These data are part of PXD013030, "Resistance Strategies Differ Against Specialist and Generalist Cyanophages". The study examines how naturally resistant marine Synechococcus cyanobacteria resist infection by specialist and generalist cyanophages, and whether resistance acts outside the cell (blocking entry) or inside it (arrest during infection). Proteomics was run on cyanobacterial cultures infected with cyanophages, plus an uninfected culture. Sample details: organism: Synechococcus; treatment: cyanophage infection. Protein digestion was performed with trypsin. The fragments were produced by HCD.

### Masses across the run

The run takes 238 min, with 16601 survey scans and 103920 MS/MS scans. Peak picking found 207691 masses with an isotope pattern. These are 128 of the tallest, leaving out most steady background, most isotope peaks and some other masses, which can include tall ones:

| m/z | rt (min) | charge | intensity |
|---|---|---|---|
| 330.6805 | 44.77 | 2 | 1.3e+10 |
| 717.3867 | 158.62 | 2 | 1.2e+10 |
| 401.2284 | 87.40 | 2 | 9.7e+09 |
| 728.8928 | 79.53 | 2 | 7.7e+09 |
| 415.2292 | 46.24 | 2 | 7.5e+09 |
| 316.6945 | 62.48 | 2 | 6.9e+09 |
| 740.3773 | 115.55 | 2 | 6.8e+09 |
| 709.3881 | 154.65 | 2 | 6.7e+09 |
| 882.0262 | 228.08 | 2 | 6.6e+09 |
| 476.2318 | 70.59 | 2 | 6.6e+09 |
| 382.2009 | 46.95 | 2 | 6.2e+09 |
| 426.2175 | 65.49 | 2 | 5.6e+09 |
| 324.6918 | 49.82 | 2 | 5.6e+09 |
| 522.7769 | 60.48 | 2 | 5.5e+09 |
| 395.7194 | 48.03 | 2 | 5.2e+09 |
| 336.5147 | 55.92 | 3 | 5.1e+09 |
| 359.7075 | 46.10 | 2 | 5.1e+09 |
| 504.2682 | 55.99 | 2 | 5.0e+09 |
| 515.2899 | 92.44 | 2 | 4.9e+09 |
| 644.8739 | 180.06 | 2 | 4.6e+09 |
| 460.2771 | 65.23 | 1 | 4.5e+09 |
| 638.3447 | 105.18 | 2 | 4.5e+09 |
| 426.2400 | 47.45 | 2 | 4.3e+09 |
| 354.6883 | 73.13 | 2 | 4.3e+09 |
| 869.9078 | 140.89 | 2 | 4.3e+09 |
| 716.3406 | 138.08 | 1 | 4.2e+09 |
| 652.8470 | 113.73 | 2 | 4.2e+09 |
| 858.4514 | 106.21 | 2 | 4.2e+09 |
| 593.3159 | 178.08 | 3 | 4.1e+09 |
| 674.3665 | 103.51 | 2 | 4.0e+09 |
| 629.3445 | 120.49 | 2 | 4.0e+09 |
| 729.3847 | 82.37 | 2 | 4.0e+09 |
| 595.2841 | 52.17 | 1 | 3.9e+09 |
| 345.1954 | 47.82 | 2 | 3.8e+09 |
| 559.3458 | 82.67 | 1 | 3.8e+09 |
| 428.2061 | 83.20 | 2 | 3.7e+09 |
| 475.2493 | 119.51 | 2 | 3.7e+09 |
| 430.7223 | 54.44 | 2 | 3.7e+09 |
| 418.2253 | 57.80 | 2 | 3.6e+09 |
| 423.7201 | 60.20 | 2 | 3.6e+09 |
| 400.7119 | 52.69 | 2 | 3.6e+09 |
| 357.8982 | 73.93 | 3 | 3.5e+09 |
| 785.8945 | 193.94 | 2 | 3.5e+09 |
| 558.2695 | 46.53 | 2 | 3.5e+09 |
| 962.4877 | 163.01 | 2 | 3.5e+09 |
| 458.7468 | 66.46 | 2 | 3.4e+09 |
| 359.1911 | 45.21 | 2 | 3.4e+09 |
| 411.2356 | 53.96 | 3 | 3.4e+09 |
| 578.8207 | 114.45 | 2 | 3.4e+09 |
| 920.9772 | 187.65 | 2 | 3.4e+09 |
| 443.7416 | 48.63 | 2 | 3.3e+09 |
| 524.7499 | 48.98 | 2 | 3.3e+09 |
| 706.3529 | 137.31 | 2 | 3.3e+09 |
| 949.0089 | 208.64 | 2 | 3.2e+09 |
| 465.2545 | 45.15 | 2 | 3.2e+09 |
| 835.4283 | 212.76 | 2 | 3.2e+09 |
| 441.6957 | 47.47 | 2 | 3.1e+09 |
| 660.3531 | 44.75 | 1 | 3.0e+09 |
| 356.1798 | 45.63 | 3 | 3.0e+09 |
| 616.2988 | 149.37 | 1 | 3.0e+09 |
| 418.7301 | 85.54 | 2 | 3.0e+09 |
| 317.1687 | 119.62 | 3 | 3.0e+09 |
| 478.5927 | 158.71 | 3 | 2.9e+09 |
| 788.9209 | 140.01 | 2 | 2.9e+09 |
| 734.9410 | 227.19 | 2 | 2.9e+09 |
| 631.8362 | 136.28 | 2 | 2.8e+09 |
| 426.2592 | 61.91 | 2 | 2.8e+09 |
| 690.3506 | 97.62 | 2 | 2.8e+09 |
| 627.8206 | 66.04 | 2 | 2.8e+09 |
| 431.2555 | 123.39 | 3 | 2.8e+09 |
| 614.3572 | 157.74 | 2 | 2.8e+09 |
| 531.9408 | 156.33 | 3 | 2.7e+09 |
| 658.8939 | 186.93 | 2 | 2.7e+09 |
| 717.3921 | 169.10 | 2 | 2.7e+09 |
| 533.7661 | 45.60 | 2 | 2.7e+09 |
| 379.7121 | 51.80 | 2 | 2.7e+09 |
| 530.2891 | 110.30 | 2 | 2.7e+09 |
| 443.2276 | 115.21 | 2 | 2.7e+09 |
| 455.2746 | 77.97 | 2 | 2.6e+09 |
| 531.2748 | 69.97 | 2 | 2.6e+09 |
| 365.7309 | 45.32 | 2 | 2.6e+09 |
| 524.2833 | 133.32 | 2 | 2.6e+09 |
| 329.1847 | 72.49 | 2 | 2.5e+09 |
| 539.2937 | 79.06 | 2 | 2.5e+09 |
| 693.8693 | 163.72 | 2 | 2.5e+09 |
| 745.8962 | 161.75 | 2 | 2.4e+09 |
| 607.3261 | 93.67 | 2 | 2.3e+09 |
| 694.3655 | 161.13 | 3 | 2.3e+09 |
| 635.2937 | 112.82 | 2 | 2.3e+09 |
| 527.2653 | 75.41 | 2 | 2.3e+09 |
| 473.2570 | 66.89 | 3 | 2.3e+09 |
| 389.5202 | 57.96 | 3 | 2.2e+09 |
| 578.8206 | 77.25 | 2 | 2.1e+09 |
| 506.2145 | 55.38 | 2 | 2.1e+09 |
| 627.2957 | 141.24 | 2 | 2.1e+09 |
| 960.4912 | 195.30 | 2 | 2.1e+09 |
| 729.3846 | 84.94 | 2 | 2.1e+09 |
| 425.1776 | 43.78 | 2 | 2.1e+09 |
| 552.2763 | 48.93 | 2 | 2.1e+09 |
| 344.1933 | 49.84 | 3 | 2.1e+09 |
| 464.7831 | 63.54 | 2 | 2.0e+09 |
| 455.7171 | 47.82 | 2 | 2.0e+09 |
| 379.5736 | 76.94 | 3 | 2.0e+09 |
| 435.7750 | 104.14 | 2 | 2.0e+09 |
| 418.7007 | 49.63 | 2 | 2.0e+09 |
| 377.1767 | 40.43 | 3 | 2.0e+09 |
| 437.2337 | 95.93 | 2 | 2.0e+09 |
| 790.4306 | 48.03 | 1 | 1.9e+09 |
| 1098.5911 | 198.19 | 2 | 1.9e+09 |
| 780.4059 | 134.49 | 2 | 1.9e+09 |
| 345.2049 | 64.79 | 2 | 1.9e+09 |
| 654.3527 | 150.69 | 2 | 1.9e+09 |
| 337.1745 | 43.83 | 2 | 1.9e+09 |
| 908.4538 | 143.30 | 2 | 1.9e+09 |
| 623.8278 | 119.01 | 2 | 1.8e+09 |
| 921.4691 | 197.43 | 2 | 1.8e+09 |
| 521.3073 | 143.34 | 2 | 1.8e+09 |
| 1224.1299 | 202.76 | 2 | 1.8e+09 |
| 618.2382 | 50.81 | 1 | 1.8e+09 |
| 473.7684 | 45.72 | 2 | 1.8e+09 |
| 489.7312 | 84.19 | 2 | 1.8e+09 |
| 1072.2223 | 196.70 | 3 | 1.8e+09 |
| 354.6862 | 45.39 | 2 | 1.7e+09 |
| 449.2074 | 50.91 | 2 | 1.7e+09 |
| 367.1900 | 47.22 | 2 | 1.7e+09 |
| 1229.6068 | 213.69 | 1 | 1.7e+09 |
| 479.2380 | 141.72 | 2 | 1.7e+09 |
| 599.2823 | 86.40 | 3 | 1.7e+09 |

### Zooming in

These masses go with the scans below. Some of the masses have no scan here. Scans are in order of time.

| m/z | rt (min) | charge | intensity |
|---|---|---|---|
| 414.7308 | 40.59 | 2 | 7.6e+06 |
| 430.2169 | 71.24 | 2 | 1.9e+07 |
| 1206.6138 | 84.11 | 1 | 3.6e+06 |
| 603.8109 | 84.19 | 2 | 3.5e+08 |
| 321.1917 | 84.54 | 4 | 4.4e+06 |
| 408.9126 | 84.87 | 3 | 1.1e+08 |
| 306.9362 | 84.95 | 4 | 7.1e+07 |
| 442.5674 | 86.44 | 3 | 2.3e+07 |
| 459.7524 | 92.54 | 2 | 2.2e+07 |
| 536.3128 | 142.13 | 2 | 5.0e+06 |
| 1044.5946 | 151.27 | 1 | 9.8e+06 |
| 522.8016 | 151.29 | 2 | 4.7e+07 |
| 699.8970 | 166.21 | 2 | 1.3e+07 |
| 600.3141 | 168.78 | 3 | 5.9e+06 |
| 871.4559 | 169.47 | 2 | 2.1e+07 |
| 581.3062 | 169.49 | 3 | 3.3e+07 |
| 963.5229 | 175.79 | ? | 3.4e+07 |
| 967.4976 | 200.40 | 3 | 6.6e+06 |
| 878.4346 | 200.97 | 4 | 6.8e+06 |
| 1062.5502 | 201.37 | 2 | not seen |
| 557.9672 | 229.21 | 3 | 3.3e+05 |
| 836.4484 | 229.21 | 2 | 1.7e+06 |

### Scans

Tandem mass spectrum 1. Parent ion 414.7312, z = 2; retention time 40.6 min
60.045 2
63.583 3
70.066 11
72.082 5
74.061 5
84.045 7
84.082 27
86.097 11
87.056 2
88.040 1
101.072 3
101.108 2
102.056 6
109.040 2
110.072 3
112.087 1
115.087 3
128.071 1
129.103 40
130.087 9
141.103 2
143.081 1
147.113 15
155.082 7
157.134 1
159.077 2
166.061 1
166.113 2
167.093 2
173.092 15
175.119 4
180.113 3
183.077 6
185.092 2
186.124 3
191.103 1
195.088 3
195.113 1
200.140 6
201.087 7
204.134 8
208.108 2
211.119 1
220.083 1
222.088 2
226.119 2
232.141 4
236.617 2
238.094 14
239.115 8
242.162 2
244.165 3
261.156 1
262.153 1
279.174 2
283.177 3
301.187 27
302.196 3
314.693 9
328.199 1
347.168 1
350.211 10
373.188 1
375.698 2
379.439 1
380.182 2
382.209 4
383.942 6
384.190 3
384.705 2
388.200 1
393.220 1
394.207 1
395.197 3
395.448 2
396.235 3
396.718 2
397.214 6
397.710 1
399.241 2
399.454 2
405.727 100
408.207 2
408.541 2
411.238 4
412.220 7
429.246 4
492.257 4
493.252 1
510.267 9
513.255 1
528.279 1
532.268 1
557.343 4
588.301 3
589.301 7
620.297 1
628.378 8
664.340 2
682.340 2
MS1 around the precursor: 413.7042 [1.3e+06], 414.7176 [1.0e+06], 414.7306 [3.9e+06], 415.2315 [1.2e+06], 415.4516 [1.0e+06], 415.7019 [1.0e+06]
Marked peaks: 70.066 P immonium | 84.045 E-H2O immonium | 84.082 K-NH3 immonium | 101.072 Q immonium | 101.108 K immonium | 102.056 a1 | 115.087 internal AA-CO | 129.103 y1-H2O | 130.087 y1-NH3 | 143.081 internal AA | 147.113 y1 | 155.082 internal PG | 173.092 a2 | 183.077 b2-H2O | 186.124 y2-H2O | 200.140 internal AK | 201.087 b2 | 204.134 y2 | 226.119 internal QP | 279.174 y5++ | 283.177 y3-H2O | 301.187 y3 | 314.693 y6++ | 328.199 internal AKQ | 350.211 y7++ | 382.209 b4-H2O | 405.727 precursor-H2O++ | 411.238 y4-H2O | 412.220 y4-NH3 | 429.246 y4 | 510.267 b5-H2O | 528.279 b5 | 557.343 y5 | 628.378 y6 | 664.340 b7-H2O
Peptide call: EAAKQPGK
Confidence in the match: 99%

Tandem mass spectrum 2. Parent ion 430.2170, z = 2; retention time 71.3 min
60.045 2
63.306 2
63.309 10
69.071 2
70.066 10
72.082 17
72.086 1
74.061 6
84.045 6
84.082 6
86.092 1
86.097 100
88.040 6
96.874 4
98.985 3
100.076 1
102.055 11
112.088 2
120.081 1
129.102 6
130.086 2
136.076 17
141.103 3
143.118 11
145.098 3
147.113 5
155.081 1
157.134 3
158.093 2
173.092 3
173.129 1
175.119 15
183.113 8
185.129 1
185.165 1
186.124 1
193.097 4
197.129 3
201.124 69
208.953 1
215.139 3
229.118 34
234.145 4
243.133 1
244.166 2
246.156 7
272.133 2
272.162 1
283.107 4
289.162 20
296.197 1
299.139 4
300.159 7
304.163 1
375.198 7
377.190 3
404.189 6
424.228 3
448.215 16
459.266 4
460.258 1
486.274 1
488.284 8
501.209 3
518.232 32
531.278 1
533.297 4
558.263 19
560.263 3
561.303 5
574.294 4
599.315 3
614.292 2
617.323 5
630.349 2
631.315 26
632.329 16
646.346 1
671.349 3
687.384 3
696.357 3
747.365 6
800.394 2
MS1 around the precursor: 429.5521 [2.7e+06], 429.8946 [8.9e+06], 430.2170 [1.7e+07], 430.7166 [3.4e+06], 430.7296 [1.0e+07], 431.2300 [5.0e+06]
Marked peaks: 86.097 L/I immonium | 88.040 a1 | 112.088 R-NH3 immonium | 158.093 y1-NH3 | 175.119 y1 | 201.124 a2 | 229.118 b2 | 272.133 y2-NH3 | 289.162 y2 | 404.189 y3 | 501.209 y4-NH3 | 518.232 y4 | 614.292 y5-NH3 | 631.315 y5
Peptide call: DLINDNR
Confidence in the match: 99%
Probable second peptide in the scan: RQASDIEIEAR, charge 3, m/z 429.89; its peaks: 246.156 y2 | 375.198 y3 | 488.284 y4 | 558.263 b5 | 617.323 y5 | 671.349 b6 | 800.394 b7

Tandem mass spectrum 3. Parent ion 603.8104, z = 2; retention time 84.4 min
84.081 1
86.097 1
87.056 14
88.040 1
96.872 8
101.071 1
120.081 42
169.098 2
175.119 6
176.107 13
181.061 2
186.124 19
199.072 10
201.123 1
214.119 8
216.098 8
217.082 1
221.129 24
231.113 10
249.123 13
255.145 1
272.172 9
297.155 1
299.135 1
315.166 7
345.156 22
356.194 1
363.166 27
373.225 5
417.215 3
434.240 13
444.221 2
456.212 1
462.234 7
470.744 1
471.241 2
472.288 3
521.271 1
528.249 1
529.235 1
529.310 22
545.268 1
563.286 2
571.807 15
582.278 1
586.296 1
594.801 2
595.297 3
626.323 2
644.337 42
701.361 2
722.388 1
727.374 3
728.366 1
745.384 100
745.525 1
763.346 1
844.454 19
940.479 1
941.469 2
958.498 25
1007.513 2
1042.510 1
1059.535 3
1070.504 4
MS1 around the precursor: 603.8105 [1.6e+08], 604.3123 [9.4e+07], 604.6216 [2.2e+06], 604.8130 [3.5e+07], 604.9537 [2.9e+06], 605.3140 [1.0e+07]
Marked peaks: 87.056 N immonium | 120.081 F immonium | 175.119 y1 | 186.124 internal NV-CO | 199.072 internal TN[Deamidated]-H2O | 201.123 internal VT | 214.119 internal NV | 216.098 internal TN | 217.082 internal TN[Deamidated] | 221.129 a2 | 231.113 b2-H2O | 249.123 b2 | 255.145 y2-NH3 | 272.172 y2 | 297.155 internal TNV-H2O | 315.166 internal TNV | 345.156 b3-H2O | 356.194 y3-NH3 | 363.166 b3 | 434.240 a4 | 444.221 b4-H2O | 462.234 b4 | 470.744 y9-H2O++ | 471.241 y9-NH3++ | 472.288 y4 | 521.271 y10-H2O++ | 529.310 y5 | 545.268 b5-H2O | 563.286 b5 | 594.801 precursor-H2O++ | 595.297 precursor-NH3++ | 626.323 y6-H2O | 644.337 y6 | 727.374 y7-H2O | 728.366 y7-NH3 | 745.384 y7 | 844.454 y8 | 940.479 y9-H2O | 941.469 y9-NH3 | 958.498 y9 | 1042.510 y10-NH3 | 1059.535 y10
Peptide call: FTNVTN[Deamidated]GVTPR
Confidence in the match: 99%

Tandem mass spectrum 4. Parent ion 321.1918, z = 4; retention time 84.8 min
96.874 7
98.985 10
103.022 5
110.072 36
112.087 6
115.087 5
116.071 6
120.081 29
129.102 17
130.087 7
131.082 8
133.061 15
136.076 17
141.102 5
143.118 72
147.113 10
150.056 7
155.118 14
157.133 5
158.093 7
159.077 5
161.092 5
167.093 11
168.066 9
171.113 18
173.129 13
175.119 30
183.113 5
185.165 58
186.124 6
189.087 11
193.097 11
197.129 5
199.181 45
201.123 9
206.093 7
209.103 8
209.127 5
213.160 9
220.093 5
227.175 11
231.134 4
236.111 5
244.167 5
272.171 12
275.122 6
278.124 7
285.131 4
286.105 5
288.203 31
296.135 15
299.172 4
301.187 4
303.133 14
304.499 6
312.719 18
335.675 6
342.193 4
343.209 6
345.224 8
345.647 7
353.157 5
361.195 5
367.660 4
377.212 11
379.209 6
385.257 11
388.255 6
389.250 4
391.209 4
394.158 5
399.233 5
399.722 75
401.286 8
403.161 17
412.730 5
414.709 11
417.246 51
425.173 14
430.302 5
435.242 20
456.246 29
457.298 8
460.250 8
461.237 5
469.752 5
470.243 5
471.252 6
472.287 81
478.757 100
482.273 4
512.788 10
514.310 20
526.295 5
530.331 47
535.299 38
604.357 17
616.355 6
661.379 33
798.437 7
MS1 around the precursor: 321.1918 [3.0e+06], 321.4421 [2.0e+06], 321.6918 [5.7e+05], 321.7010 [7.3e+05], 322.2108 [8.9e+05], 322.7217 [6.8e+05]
Marked peaks: none made
Peptide call: no confident match

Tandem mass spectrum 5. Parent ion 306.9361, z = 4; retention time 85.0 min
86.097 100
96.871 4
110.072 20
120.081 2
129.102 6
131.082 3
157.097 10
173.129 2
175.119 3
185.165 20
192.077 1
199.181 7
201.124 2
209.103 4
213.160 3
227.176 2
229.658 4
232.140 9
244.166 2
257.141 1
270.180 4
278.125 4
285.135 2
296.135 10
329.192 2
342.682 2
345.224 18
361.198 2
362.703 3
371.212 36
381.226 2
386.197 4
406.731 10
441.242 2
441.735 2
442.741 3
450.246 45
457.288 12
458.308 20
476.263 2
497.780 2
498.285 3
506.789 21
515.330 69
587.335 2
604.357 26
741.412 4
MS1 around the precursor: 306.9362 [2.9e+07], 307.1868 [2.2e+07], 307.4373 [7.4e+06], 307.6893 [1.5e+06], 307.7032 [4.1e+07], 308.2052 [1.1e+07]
Marked peaks: 86.097 L/I immonium | 110.072 H immonium | 120.081 F immonium | 129.102 y1-H2O | 173.129 internal LS-CO | 185.165 a2 | 199.181 internal IL-CO | 201.124 internal LS | 209.103 internal AH | 213.160 b2 | 227.176 internal IL | 244.166 y2 | 257.141 internal HF-CO | 278.125 internal SAH-H2O | 285.135 internal HF | 296.135 internal SAH | 361.198 internal FGR | 362.703 y6-NH3++ | 371.212 y6++ | 406.731 y7++ | 441.242 y8-H2O++ | 441.735 y8-NH3++ | 450.246 y8++ | 457.288 y4 | 497.780 y9-H2O++ | 506.789 y9++ | 587.335 y5-NH3 | 604.357 y5 | 741.412 y6
Peptide call: VILSAHFGRPK
Confidence in the match: 99%

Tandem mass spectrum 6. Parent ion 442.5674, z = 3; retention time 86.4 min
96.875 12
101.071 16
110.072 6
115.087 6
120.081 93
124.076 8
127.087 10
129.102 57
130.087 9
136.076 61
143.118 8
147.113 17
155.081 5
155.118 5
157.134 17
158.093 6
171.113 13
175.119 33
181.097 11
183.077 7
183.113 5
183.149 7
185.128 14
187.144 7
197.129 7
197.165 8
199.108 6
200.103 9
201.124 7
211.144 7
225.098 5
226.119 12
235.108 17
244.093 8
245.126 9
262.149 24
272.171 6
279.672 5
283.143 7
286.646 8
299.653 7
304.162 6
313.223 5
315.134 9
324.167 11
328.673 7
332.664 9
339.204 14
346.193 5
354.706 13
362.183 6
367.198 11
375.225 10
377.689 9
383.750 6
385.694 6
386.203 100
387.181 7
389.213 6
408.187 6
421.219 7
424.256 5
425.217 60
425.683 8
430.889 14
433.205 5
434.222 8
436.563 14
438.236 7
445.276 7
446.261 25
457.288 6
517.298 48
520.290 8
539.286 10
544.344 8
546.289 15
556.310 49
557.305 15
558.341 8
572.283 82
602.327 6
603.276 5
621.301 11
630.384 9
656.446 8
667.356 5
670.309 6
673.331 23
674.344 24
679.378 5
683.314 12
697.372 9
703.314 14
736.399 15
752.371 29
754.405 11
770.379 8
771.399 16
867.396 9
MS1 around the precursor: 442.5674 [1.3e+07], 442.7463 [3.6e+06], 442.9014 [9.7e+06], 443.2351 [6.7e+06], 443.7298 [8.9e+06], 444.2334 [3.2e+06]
Marked peaks: 101.071 Q immonium | 120.081 F immonium | 136.076 Y immonium | 158.093 y1-NH3 | 175.119 y1 | 245.126 y2-NH3 | 262.149 y2 | 286.646 y4++ | 313.223 b3 | 385.694 y6++ | 408.187 y3-NH3 | 424.256 b4-NH3 | 425.217 y3 | 436.563 precursor-H2O+++ | 539.286 b5-NH3 | 556.310 b5 | 572.283 y4 | 673.331 y5 | 736.399 b7-H2O | 752.371 y6-H2O | 754.405 b7 | 770.379 y6 | 867.396 y7-H2O
Peptide call: KLAQDPTFYSR
Confidence in the match: 99%
Probable second peptide in the scan: LPQLEER, charge 2, m/z 442.75; its peaks: 211.144 b2 | 304.162 y2 | 339.204 b3 | 433.205 y3 | 546.289 y4 | 674.344 y5 | 771.399 y6

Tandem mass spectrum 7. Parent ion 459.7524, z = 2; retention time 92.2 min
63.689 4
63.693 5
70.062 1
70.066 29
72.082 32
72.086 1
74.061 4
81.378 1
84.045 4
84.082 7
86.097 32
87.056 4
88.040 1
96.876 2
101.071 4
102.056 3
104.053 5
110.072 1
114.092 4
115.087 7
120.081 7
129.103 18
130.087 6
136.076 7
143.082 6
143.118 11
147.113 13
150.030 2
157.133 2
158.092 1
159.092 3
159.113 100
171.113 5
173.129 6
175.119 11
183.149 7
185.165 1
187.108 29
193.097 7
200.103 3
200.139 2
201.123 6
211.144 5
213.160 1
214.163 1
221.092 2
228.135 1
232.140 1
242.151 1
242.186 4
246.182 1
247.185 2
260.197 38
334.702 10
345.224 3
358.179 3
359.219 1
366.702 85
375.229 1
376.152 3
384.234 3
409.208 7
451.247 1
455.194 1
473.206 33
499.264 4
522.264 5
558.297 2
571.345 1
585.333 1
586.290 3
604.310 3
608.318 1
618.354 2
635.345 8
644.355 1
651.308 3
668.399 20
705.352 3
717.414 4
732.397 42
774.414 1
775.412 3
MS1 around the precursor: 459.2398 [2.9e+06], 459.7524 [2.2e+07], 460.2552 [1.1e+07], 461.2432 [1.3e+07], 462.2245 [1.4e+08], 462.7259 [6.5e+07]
Marked peaks: 70.066 P immonium | 72.082 V immonium | 84.082 K-NH3 immonium | 86.097 L/I immonium | 88.040 D immonium | 104.053 M immonium | 129.103 y1-H2O | 130.087 y1-NH3 | 147.113 y1 | 159.113 a2 | 183.149 internal PL-CO | 187.108 b2 | 211.144 internal PL | 242.186 y2-H2O | 260.197 y2 | 334.702 y6-CH4SO++ | 358.179 internal PLM[Oxidation] | 366.702 y6++ | 375.229 y3 | 376.152 internal LM[Oxidation]D | 473.206 internal PLM[Oxidation]D | 522.264 y4 | 571.345 y5-CH4SO | 586.290 internal PLM[Oxidation]DI | 635.345 y5 | 668.399 y6-CH4SO | 732.397 y6
Peptide call: SVPLM[Oxidation]DIK
Confidence in the match: 99%

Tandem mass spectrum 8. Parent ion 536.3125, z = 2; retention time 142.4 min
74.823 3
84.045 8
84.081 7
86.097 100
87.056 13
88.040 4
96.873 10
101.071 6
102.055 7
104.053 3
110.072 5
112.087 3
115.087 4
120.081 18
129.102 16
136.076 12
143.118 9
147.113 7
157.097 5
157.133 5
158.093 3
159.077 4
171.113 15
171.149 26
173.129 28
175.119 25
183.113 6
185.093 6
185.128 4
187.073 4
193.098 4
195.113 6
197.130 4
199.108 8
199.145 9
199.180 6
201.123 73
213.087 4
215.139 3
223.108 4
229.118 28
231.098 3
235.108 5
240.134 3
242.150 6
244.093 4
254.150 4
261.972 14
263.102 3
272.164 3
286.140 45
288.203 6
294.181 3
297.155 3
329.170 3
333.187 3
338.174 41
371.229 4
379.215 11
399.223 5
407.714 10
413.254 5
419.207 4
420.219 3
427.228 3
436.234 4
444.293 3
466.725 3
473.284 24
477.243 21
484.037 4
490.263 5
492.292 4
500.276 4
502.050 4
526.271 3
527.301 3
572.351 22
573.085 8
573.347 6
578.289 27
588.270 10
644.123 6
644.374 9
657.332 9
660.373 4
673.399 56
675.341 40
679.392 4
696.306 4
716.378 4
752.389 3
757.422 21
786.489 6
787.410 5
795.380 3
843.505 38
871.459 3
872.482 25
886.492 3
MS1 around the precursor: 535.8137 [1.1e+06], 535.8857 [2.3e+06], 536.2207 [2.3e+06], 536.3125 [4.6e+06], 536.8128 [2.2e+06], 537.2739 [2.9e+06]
Marked peaks: 84.045 Q-NH3 immonium | 86.097 L/I immonium | 88.040 a1 | 101.071 Q immonium | 112.087 R-NH3 immonium | 129.102 internal VG-CO | 143.118 internal LG-CO | 157.097 internal VG | 158.093 y1-NH3 | 171.113 internal LG | 175.119 y1 | 197.130 internal LT-H2O | 201.123 a2 | 215.139 internal LT | 229.118 b2 | 242.150 internal QI | 286.140 b3 | 288.203 y2 | 371.229 a4 | 399.223 b4 | 413.254 y8-H2O++ | 473.284 y4 | 500.276 b5 | 527.301 precursor-H2O++ | 572.351 y5 | 673.399 y6 | 786.489 y7 | 843.505 y8
Peptide call: DLGLTVGQIR
Confidence in the match: 99%

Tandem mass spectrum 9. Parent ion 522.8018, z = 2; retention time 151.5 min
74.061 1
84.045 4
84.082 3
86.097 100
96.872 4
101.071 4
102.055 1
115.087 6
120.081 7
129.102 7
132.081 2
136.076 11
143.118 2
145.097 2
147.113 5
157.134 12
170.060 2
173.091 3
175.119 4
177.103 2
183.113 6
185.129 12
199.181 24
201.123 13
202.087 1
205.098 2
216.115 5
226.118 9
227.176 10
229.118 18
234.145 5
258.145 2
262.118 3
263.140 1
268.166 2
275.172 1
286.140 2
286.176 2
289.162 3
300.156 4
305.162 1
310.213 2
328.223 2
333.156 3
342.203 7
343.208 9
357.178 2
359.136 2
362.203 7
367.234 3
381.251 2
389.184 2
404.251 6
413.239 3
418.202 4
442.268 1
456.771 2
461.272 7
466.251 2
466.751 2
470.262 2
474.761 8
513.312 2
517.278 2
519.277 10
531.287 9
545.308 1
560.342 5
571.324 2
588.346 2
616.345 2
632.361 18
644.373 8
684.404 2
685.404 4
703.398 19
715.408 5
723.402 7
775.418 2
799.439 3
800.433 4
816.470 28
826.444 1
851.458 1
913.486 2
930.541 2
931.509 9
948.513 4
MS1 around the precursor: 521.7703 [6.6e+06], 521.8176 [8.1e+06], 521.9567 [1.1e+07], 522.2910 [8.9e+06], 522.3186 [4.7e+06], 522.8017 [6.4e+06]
Marked peaks: 84.082 K-NH3 immonium | 86.097 L/I immonium | 129.102 y1-H2O | 147.113 y1 | 201.123 a2 | 229.118 b2 | 234.145 y2 | 258.145 internal GLS | 286.140 internal IDG | 300.156 internal DLA | 342.203 b3 | 357.178 internal AIDG | 404.251 y4 | 413.239 b4 | 519.277 y5 | 632.361 y6 | 703.398 y7 | 931.509 y9
Peptide call: LDLAIDGLSK
Confidence in the match: 99%
Probable second peptide in the scan: LAVGFGAPQYVVSQK, charge 3, m/z 521.96; its peaks: 185.129 b2 | 275.172 y2 | 362.203 y3 | 461.272 y4 | 545.308 b6 | 560.342 y5 | 616.345 b7 | 723.402 y6 | 851.458 y7 | 948.513 y8

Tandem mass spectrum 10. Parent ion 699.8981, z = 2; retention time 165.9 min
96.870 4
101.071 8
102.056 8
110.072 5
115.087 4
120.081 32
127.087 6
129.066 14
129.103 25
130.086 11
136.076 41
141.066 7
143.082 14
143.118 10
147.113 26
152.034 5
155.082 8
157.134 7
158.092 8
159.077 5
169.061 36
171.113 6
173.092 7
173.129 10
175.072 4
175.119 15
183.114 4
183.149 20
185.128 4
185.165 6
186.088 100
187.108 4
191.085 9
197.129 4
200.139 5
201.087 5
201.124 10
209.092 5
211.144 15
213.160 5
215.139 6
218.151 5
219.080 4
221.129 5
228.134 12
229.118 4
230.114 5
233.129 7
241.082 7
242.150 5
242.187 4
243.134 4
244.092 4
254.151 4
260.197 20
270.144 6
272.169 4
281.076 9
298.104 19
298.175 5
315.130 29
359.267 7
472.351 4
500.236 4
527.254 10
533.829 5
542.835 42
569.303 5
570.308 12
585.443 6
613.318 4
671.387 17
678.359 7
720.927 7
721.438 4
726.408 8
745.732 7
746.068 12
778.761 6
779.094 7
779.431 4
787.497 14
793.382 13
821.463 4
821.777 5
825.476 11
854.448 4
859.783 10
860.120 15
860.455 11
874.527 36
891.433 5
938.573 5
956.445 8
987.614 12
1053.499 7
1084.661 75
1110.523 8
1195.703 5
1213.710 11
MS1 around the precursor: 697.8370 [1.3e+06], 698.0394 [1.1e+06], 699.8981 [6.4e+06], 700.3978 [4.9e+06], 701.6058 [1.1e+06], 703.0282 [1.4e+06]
Marked peaks: 101.071 Q immonium | 102.056 E immonium | 129.103 y1-H2O | 130.086 y1-NH3 | 147.113 y1 | 158.092 a2 | 169.061 b2-NH3 | 173.129 internal LS-CO | 175.072 internal SS | 183.114 internal LS-H2O | 183.149 internal PL-CO | 185.165 internal LV-CO | 186.088 b2 | 201.124 internal LS | 211.144 internal PL | 213.160 internal LV | 229.118 internal DL | 242.187 y2-H2O | 260.197 y2 | 298.104 b3-NH3 | 298.175 internal PLS | 315.130 b3 | 359.267 y3 | 472.351 y4 | 500.236 internal PLSSD | 533.829 y10-H2O++ | 542.835 y10++ | 613.318 internal PLSSDL | 671.387 y12++ | 787.497 y7 | 874.527 y8 | 987.614 y9 | 1084.661 y10 | 1195.703 y11-H2O | 1213.710 y11
Peptide call: GQEPLSSDLLVIK
Confidence in the match: 99%

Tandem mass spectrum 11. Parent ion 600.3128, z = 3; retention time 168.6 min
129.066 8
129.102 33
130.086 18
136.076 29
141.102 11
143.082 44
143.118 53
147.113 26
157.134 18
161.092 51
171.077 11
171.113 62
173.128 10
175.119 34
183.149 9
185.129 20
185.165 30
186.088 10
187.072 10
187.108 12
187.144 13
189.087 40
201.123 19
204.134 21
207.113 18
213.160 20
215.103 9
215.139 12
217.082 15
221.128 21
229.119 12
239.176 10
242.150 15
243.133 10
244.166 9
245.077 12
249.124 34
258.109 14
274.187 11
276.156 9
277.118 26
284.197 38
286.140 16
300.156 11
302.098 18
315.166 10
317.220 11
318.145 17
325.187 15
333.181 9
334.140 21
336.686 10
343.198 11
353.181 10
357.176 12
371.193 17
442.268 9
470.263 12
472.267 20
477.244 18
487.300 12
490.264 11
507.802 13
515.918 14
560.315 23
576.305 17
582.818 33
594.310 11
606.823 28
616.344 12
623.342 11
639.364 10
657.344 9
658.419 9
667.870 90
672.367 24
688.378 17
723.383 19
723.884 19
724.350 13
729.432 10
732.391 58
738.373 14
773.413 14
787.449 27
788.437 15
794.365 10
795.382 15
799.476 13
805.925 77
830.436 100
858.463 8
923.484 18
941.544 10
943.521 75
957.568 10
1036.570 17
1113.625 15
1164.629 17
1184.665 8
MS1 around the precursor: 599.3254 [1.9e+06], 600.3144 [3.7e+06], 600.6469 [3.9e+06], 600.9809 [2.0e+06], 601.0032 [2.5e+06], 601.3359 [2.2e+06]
Marked peaks: 129.102 y1-H2O | 130.086 y1-NH3 | 136.076 Y immonium | 147.113 y1 | 161.092 a2 | 171.077 b2-H2O | 189.087 b2 | 242.150 internal LGA | 276.156 y2 | 300.156 internal EGL | 318.145 b3-H2O | 334.140 internal FEG | 357.176 internal EGLG | 442.268 y4-H2O | 582.818 y10++ | 594.310 precursor-H2O+++ | 623.342 y5 | 639.364 y11++ | 667.870 y12++ | 723.383 y13-H2O++ | 723.884 y13-NH3++ | 732.391 y13++ | 738.373 y6 | 805.925 y14++ | 923.484 y7 | 1036.570 y8 | 1164.629 y10
Peptide call: STFEGLGALK[Carbamidomethyl]DYALEK
Confidence in the match: 60%
Lower-ranked matches: STFEGLGALKD[Carbamidomethyl]YALEK (15%)

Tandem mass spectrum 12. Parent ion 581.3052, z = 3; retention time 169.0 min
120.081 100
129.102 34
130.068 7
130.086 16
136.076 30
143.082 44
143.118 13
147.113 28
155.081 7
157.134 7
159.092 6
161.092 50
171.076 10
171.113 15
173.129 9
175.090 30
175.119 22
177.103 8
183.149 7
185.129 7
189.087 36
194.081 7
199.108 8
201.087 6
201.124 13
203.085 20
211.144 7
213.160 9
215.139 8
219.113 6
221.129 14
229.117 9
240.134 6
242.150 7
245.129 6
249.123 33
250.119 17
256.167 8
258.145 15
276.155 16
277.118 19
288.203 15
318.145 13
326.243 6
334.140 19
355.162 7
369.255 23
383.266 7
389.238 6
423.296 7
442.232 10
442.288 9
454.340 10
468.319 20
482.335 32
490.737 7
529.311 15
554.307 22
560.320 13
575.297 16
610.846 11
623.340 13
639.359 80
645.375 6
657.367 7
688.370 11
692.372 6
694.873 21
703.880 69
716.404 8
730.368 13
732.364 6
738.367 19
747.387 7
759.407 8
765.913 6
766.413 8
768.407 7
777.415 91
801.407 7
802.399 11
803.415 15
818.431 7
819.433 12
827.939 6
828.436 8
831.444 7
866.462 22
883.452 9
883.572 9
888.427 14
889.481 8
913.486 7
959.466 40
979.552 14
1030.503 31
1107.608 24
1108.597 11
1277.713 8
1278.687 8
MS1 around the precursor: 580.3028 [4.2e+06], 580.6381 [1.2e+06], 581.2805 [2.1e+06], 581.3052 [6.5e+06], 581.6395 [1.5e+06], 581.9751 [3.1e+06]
Marked peaks: 120.081 F immonium | 129.102 y1-H2O | 130.068 y2-NH3++ | 130.086 y1-NH3 | 136.076 Y immonium | 143.118 internal GL-CO | 147.113 y1 | 157.134 internal AL-CO | 161.092 a2 | 171.076 b2-H2O | 171.113 internal GL | 185.129 internal AL | 189.087 b2 | 221.129 internal TF-CO | 242.150 internal LGA | 249.123 internal TF | 258.145 y2-H2O | 276.155 y2 | 277.118 internal FE | 318.145 b3-H2O | 334.140 internal FEG | 389.238 y3 | 554.307 y10++ | 575.297 precursor-H2O+++ | 610.846 y11++ | 623.340 y5 | 639.359 y12++ | 694.873 y13-H2O++ | 703.880 y13++ | 738.367 y6 | 768.407 y14-H2O++ | 777.415 y14++ | 819.433 y15-NH3++ | 827.939 y15++ | 828.436 y15++ 13C | 866.462 y7 | 979.552 y8 | 1107.608 y10 | 1277.713 y12
Peptide call: STFEGLGALKDYALEK
Confidence in the match: 99%

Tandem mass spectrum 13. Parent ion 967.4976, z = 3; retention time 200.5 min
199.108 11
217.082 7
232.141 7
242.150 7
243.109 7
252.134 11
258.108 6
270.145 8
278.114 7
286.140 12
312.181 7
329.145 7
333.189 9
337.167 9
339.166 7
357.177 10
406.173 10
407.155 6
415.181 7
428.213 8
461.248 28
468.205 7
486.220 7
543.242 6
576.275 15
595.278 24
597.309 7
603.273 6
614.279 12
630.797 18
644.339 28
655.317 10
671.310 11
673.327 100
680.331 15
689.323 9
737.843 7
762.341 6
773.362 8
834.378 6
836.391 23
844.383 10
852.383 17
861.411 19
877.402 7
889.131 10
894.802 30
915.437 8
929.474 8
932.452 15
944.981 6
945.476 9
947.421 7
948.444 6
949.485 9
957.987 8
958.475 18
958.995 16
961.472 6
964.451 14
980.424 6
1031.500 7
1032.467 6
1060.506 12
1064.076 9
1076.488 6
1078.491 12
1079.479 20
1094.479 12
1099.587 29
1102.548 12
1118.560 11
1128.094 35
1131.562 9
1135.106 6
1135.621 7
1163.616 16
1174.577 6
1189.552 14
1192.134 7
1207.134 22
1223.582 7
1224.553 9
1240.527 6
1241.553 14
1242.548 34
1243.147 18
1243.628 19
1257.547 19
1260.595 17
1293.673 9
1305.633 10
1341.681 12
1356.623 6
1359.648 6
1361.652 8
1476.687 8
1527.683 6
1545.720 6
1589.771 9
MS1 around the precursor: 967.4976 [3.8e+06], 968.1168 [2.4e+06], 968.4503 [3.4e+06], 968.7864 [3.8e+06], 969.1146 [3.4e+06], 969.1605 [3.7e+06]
Marked peaks: 217.082 b2 | 252.134 internal PTA-H2O | 270.145 internal PTA | 286.140 a3 | 357.177 internal PTAS | 415.181 b4 | 428.213 y7-NH3++ | 468.205 b5-H2O | 486.220 b5 | 630.797 y11++ | 644.339 y5 | 894.802 y26+++ | 929.474 y8 | 1099.587 y20++ | 1128.094 y21++ | 1131.562 y10 | 1163.616 y22++ | 1207.134 y23++ | 1260.595 y11 | 1341.681 y26++ | 1361.652 y12 | 1476.687 y13 | 1589.771 y14
Peptide call: SEPTASAGPATLLIIDTETTGLDPEKDR via the M+2 peak
Confidence in the match: 90%

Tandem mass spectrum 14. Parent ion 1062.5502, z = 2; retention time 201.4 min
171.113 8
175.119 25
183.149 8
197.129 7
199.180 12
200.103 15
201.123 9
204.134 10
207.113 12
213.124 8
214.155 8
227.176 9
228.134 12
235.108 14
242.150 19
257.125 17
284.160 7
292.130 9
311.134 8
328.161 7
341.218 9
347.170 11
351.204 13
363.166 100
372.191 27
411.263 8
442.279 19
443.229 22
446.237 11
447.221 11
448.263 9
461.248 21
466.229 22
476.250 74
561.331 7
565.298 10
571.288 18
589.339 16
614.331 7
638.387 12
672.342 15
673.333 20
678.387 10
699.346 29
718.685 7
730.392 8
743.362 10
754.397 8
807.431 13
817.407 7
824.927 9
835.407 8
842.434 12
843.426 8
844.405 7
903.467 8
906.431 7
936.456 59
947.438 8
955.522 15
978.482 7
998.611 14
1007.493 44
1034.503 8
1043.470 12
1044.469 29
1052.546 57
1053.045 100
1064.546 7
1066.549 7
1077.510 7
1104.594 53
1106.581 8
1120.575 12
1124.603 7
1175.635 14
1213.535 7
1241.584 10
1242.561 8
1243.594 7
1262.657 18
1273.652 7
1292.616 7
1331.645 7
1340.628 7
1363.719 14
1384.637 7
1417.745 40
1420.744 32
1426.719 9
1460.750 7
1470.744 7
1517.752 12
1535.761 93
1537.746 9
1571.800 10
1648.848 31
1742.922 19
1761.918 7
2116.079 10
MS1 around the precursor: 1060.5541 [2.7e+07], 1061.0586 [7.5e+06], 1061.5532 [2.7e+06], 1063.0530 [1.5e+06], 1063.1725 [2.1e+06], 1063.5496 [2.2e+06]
Marked peaks: 204.134 y2 | 207.113 a2 | 235.108 b2 | 351.204 y3 | 363.166 b3 | 466.229 y4 | 476.250 b4 | 565.298 y5 | 589.339 b5 | 678.387 y6 | 807.431 y7 | 824.927 y16++ | 1104.594 y10 | 1175.635 y11 | 1262.657 y12 | 1363.719 y13 | 1420.744 y14 | 1517.752 y15-H2O | 1535.761 y15 | 1648.848 y16 | 1761.918 y17
Peptide call: AYQLIN[Deamidated]GTSAPSIELVDFGK
Confidence in the match: 99%

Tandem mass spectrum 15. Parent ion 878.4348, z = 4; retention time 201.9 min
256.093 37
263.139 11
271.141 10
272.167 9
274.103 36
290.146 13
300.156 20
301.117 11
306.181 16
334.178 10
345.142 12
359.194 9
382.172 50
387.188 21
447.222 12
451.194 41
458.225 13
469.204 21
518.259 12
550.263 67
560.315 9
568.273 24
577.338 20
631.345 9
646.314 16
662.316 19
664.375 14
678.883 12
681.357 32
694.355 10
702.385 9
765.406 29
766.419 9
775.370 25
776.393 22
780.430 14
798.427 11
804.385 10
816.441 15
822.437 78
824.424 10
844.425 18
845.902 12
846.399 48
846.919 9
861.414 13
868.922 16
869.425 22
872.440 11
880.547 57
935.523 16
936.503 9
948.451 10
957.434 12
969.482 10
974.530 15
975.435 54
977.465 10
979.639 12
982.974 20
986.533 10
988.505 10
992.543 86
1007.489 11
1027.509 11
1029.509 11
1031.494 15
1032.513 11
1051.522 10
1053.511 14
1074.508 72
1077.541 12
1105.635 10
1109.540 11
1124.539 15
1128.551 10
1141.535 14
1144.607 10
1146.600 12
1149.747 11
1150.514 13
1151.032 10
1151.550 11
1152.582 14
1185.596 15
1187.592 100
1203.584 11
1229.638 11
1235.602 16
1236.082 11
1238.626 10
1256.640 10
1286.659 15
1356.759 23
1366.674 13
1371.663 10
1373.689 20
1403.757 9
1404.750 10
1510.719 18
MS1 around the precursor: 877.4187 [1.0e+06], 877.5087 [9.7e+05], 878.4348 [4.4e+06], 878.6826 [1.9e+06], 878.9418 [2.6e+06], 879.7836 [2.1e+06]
Marked peaks: none made
Peptide call: unidentified

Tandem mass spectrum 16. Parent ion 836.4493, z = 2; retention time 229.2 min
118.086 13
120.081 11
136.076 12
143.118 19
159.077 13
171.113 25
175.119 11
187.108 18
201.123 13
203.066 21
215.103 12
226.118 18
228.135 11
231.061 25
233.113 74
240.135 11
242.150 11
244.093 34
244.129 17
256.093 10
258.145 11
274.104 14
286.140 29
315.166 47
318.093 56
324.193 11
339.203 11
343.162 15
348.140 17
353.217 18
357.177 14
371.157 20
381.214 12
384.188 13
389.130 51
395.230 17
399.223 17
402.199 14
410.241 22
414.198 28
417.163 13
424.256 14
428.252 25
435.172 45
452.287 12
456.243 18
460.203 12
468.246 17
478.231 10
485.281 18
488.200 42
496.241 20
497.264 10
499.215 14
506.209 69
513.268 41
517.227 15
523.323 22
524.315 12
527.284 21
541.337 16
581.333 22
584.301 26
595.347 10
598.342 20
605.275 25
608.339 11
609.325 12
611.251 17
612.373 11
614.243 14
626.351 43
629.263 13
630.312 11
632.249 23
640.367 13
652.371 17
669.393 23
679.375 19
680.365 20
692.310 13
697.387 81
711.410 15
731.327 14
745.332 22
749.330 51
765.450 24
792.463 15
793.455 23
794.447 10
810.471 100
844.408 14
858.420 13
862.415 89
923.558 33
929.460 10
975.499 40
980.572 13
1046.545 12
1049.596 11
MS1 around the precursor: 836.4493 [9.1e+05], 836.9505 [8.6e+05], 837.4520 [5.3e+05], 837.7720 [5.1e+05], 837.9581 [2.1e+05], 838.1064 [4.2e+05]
Marked peaks: 118.086 y1 | 143.118 a2 | 159.077 internal AS | 171.113 b2 | 187.108 internal SV | 203.066 internal SD | 215.103 y2-H2O | 226.118 internal GSV-H2O | 228.135 internal QV | 231.061 internal DD | 233.113 y2 | 244.093 internal DQ | 244.129 internal GSV | 256.093 internal ASD-H2O | 258.145 a3 | 274.104 internal ASD | 286.140 b3 | 315.166 internal GSVA | 318.093 internal SDD | 343.162 internal DQV | 348.140 y3 | 357.177 internal LDQ | 389.130 internal ASDD | 414.198 b4 | 417.163 y4-H2O | 435.172 y4 | 456.243 internal LDQV | 488.200 y5-H2O | 496.241 b5-NH3 | 506.209 y5 | 513.268 b5 | 605.275 y6 | 608.339 b6-H2O | 609.325 b6-NH3 | 626.351 b6 | 669.393 a7 | 679.375 b7-H2O | 680.365 b7-NH3 | 692.310 y7 | 697.387 b7 | 731.327 y8-H2O | 749.330 y8 | 792.463 b8-H2O | 810.471 b8 | 844.408 y9-H2O | 862.415 y9 | 923.558 b9 | 975.499 y10 | 980.572 b10 | 1046.545 y11 | 1049.596 b11-H2O
Peptide call: GLDQVLALLGSVASDDV
Confidence in the match: 90%

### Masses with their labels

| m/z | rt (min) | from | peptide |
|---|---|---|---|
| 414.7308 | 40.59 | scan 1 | EAAKQPGK |
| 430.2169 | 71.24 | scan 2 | DLINDNR |
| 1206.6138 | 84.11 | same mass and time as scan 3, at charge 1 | FTNVTN[Deamidated]GVTPR |
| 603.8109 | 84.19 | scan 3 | FTNVTN[Deamidated]GVTPR |
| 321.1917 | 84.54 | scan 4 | unknown |
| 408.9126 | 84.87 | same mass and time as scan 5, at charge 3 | VILSAHFGRPK |
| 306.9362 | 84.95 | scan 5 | VILSAHFGRPK |
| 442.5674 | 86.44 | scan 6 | KLAQDPTFYSR |
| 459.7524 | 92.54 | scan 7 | SVPLM[Oxidation]DIK |
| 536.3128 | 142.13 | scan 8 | DLGLTVGQIR |
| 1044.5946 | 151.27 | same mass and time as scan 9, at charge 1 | LDLAIDGLSK |
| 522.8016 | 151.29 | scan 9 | LDLAIDGLSK |
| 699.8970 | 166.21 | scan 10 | GQEPLSSDLLVIK |
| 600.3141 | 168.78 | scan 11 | STFEGLGALK[Carbamidomethyl]DYALEK (uncertain) |
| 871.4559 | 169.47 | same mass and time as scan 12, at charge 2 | STFEGLGALKDYALEK |
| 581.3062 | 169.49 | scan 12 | STFEGLGALKDYALEK |
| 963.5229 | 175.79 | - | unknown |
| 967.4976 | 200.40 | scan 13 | SEPTASAGPATLLIIDTETTGLDPEKDR via the M+2 peak |
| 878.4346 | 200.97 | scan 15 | unknown |
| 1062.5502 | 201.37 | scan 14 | AYQLIN[Deamidated]GTSAPSIELVDFGK |
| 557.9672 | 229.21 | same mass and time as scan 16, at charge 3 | GLDQVLALLGSVASDDV |
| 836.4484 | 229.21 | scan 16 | GLDQVLALLGSVASDDV |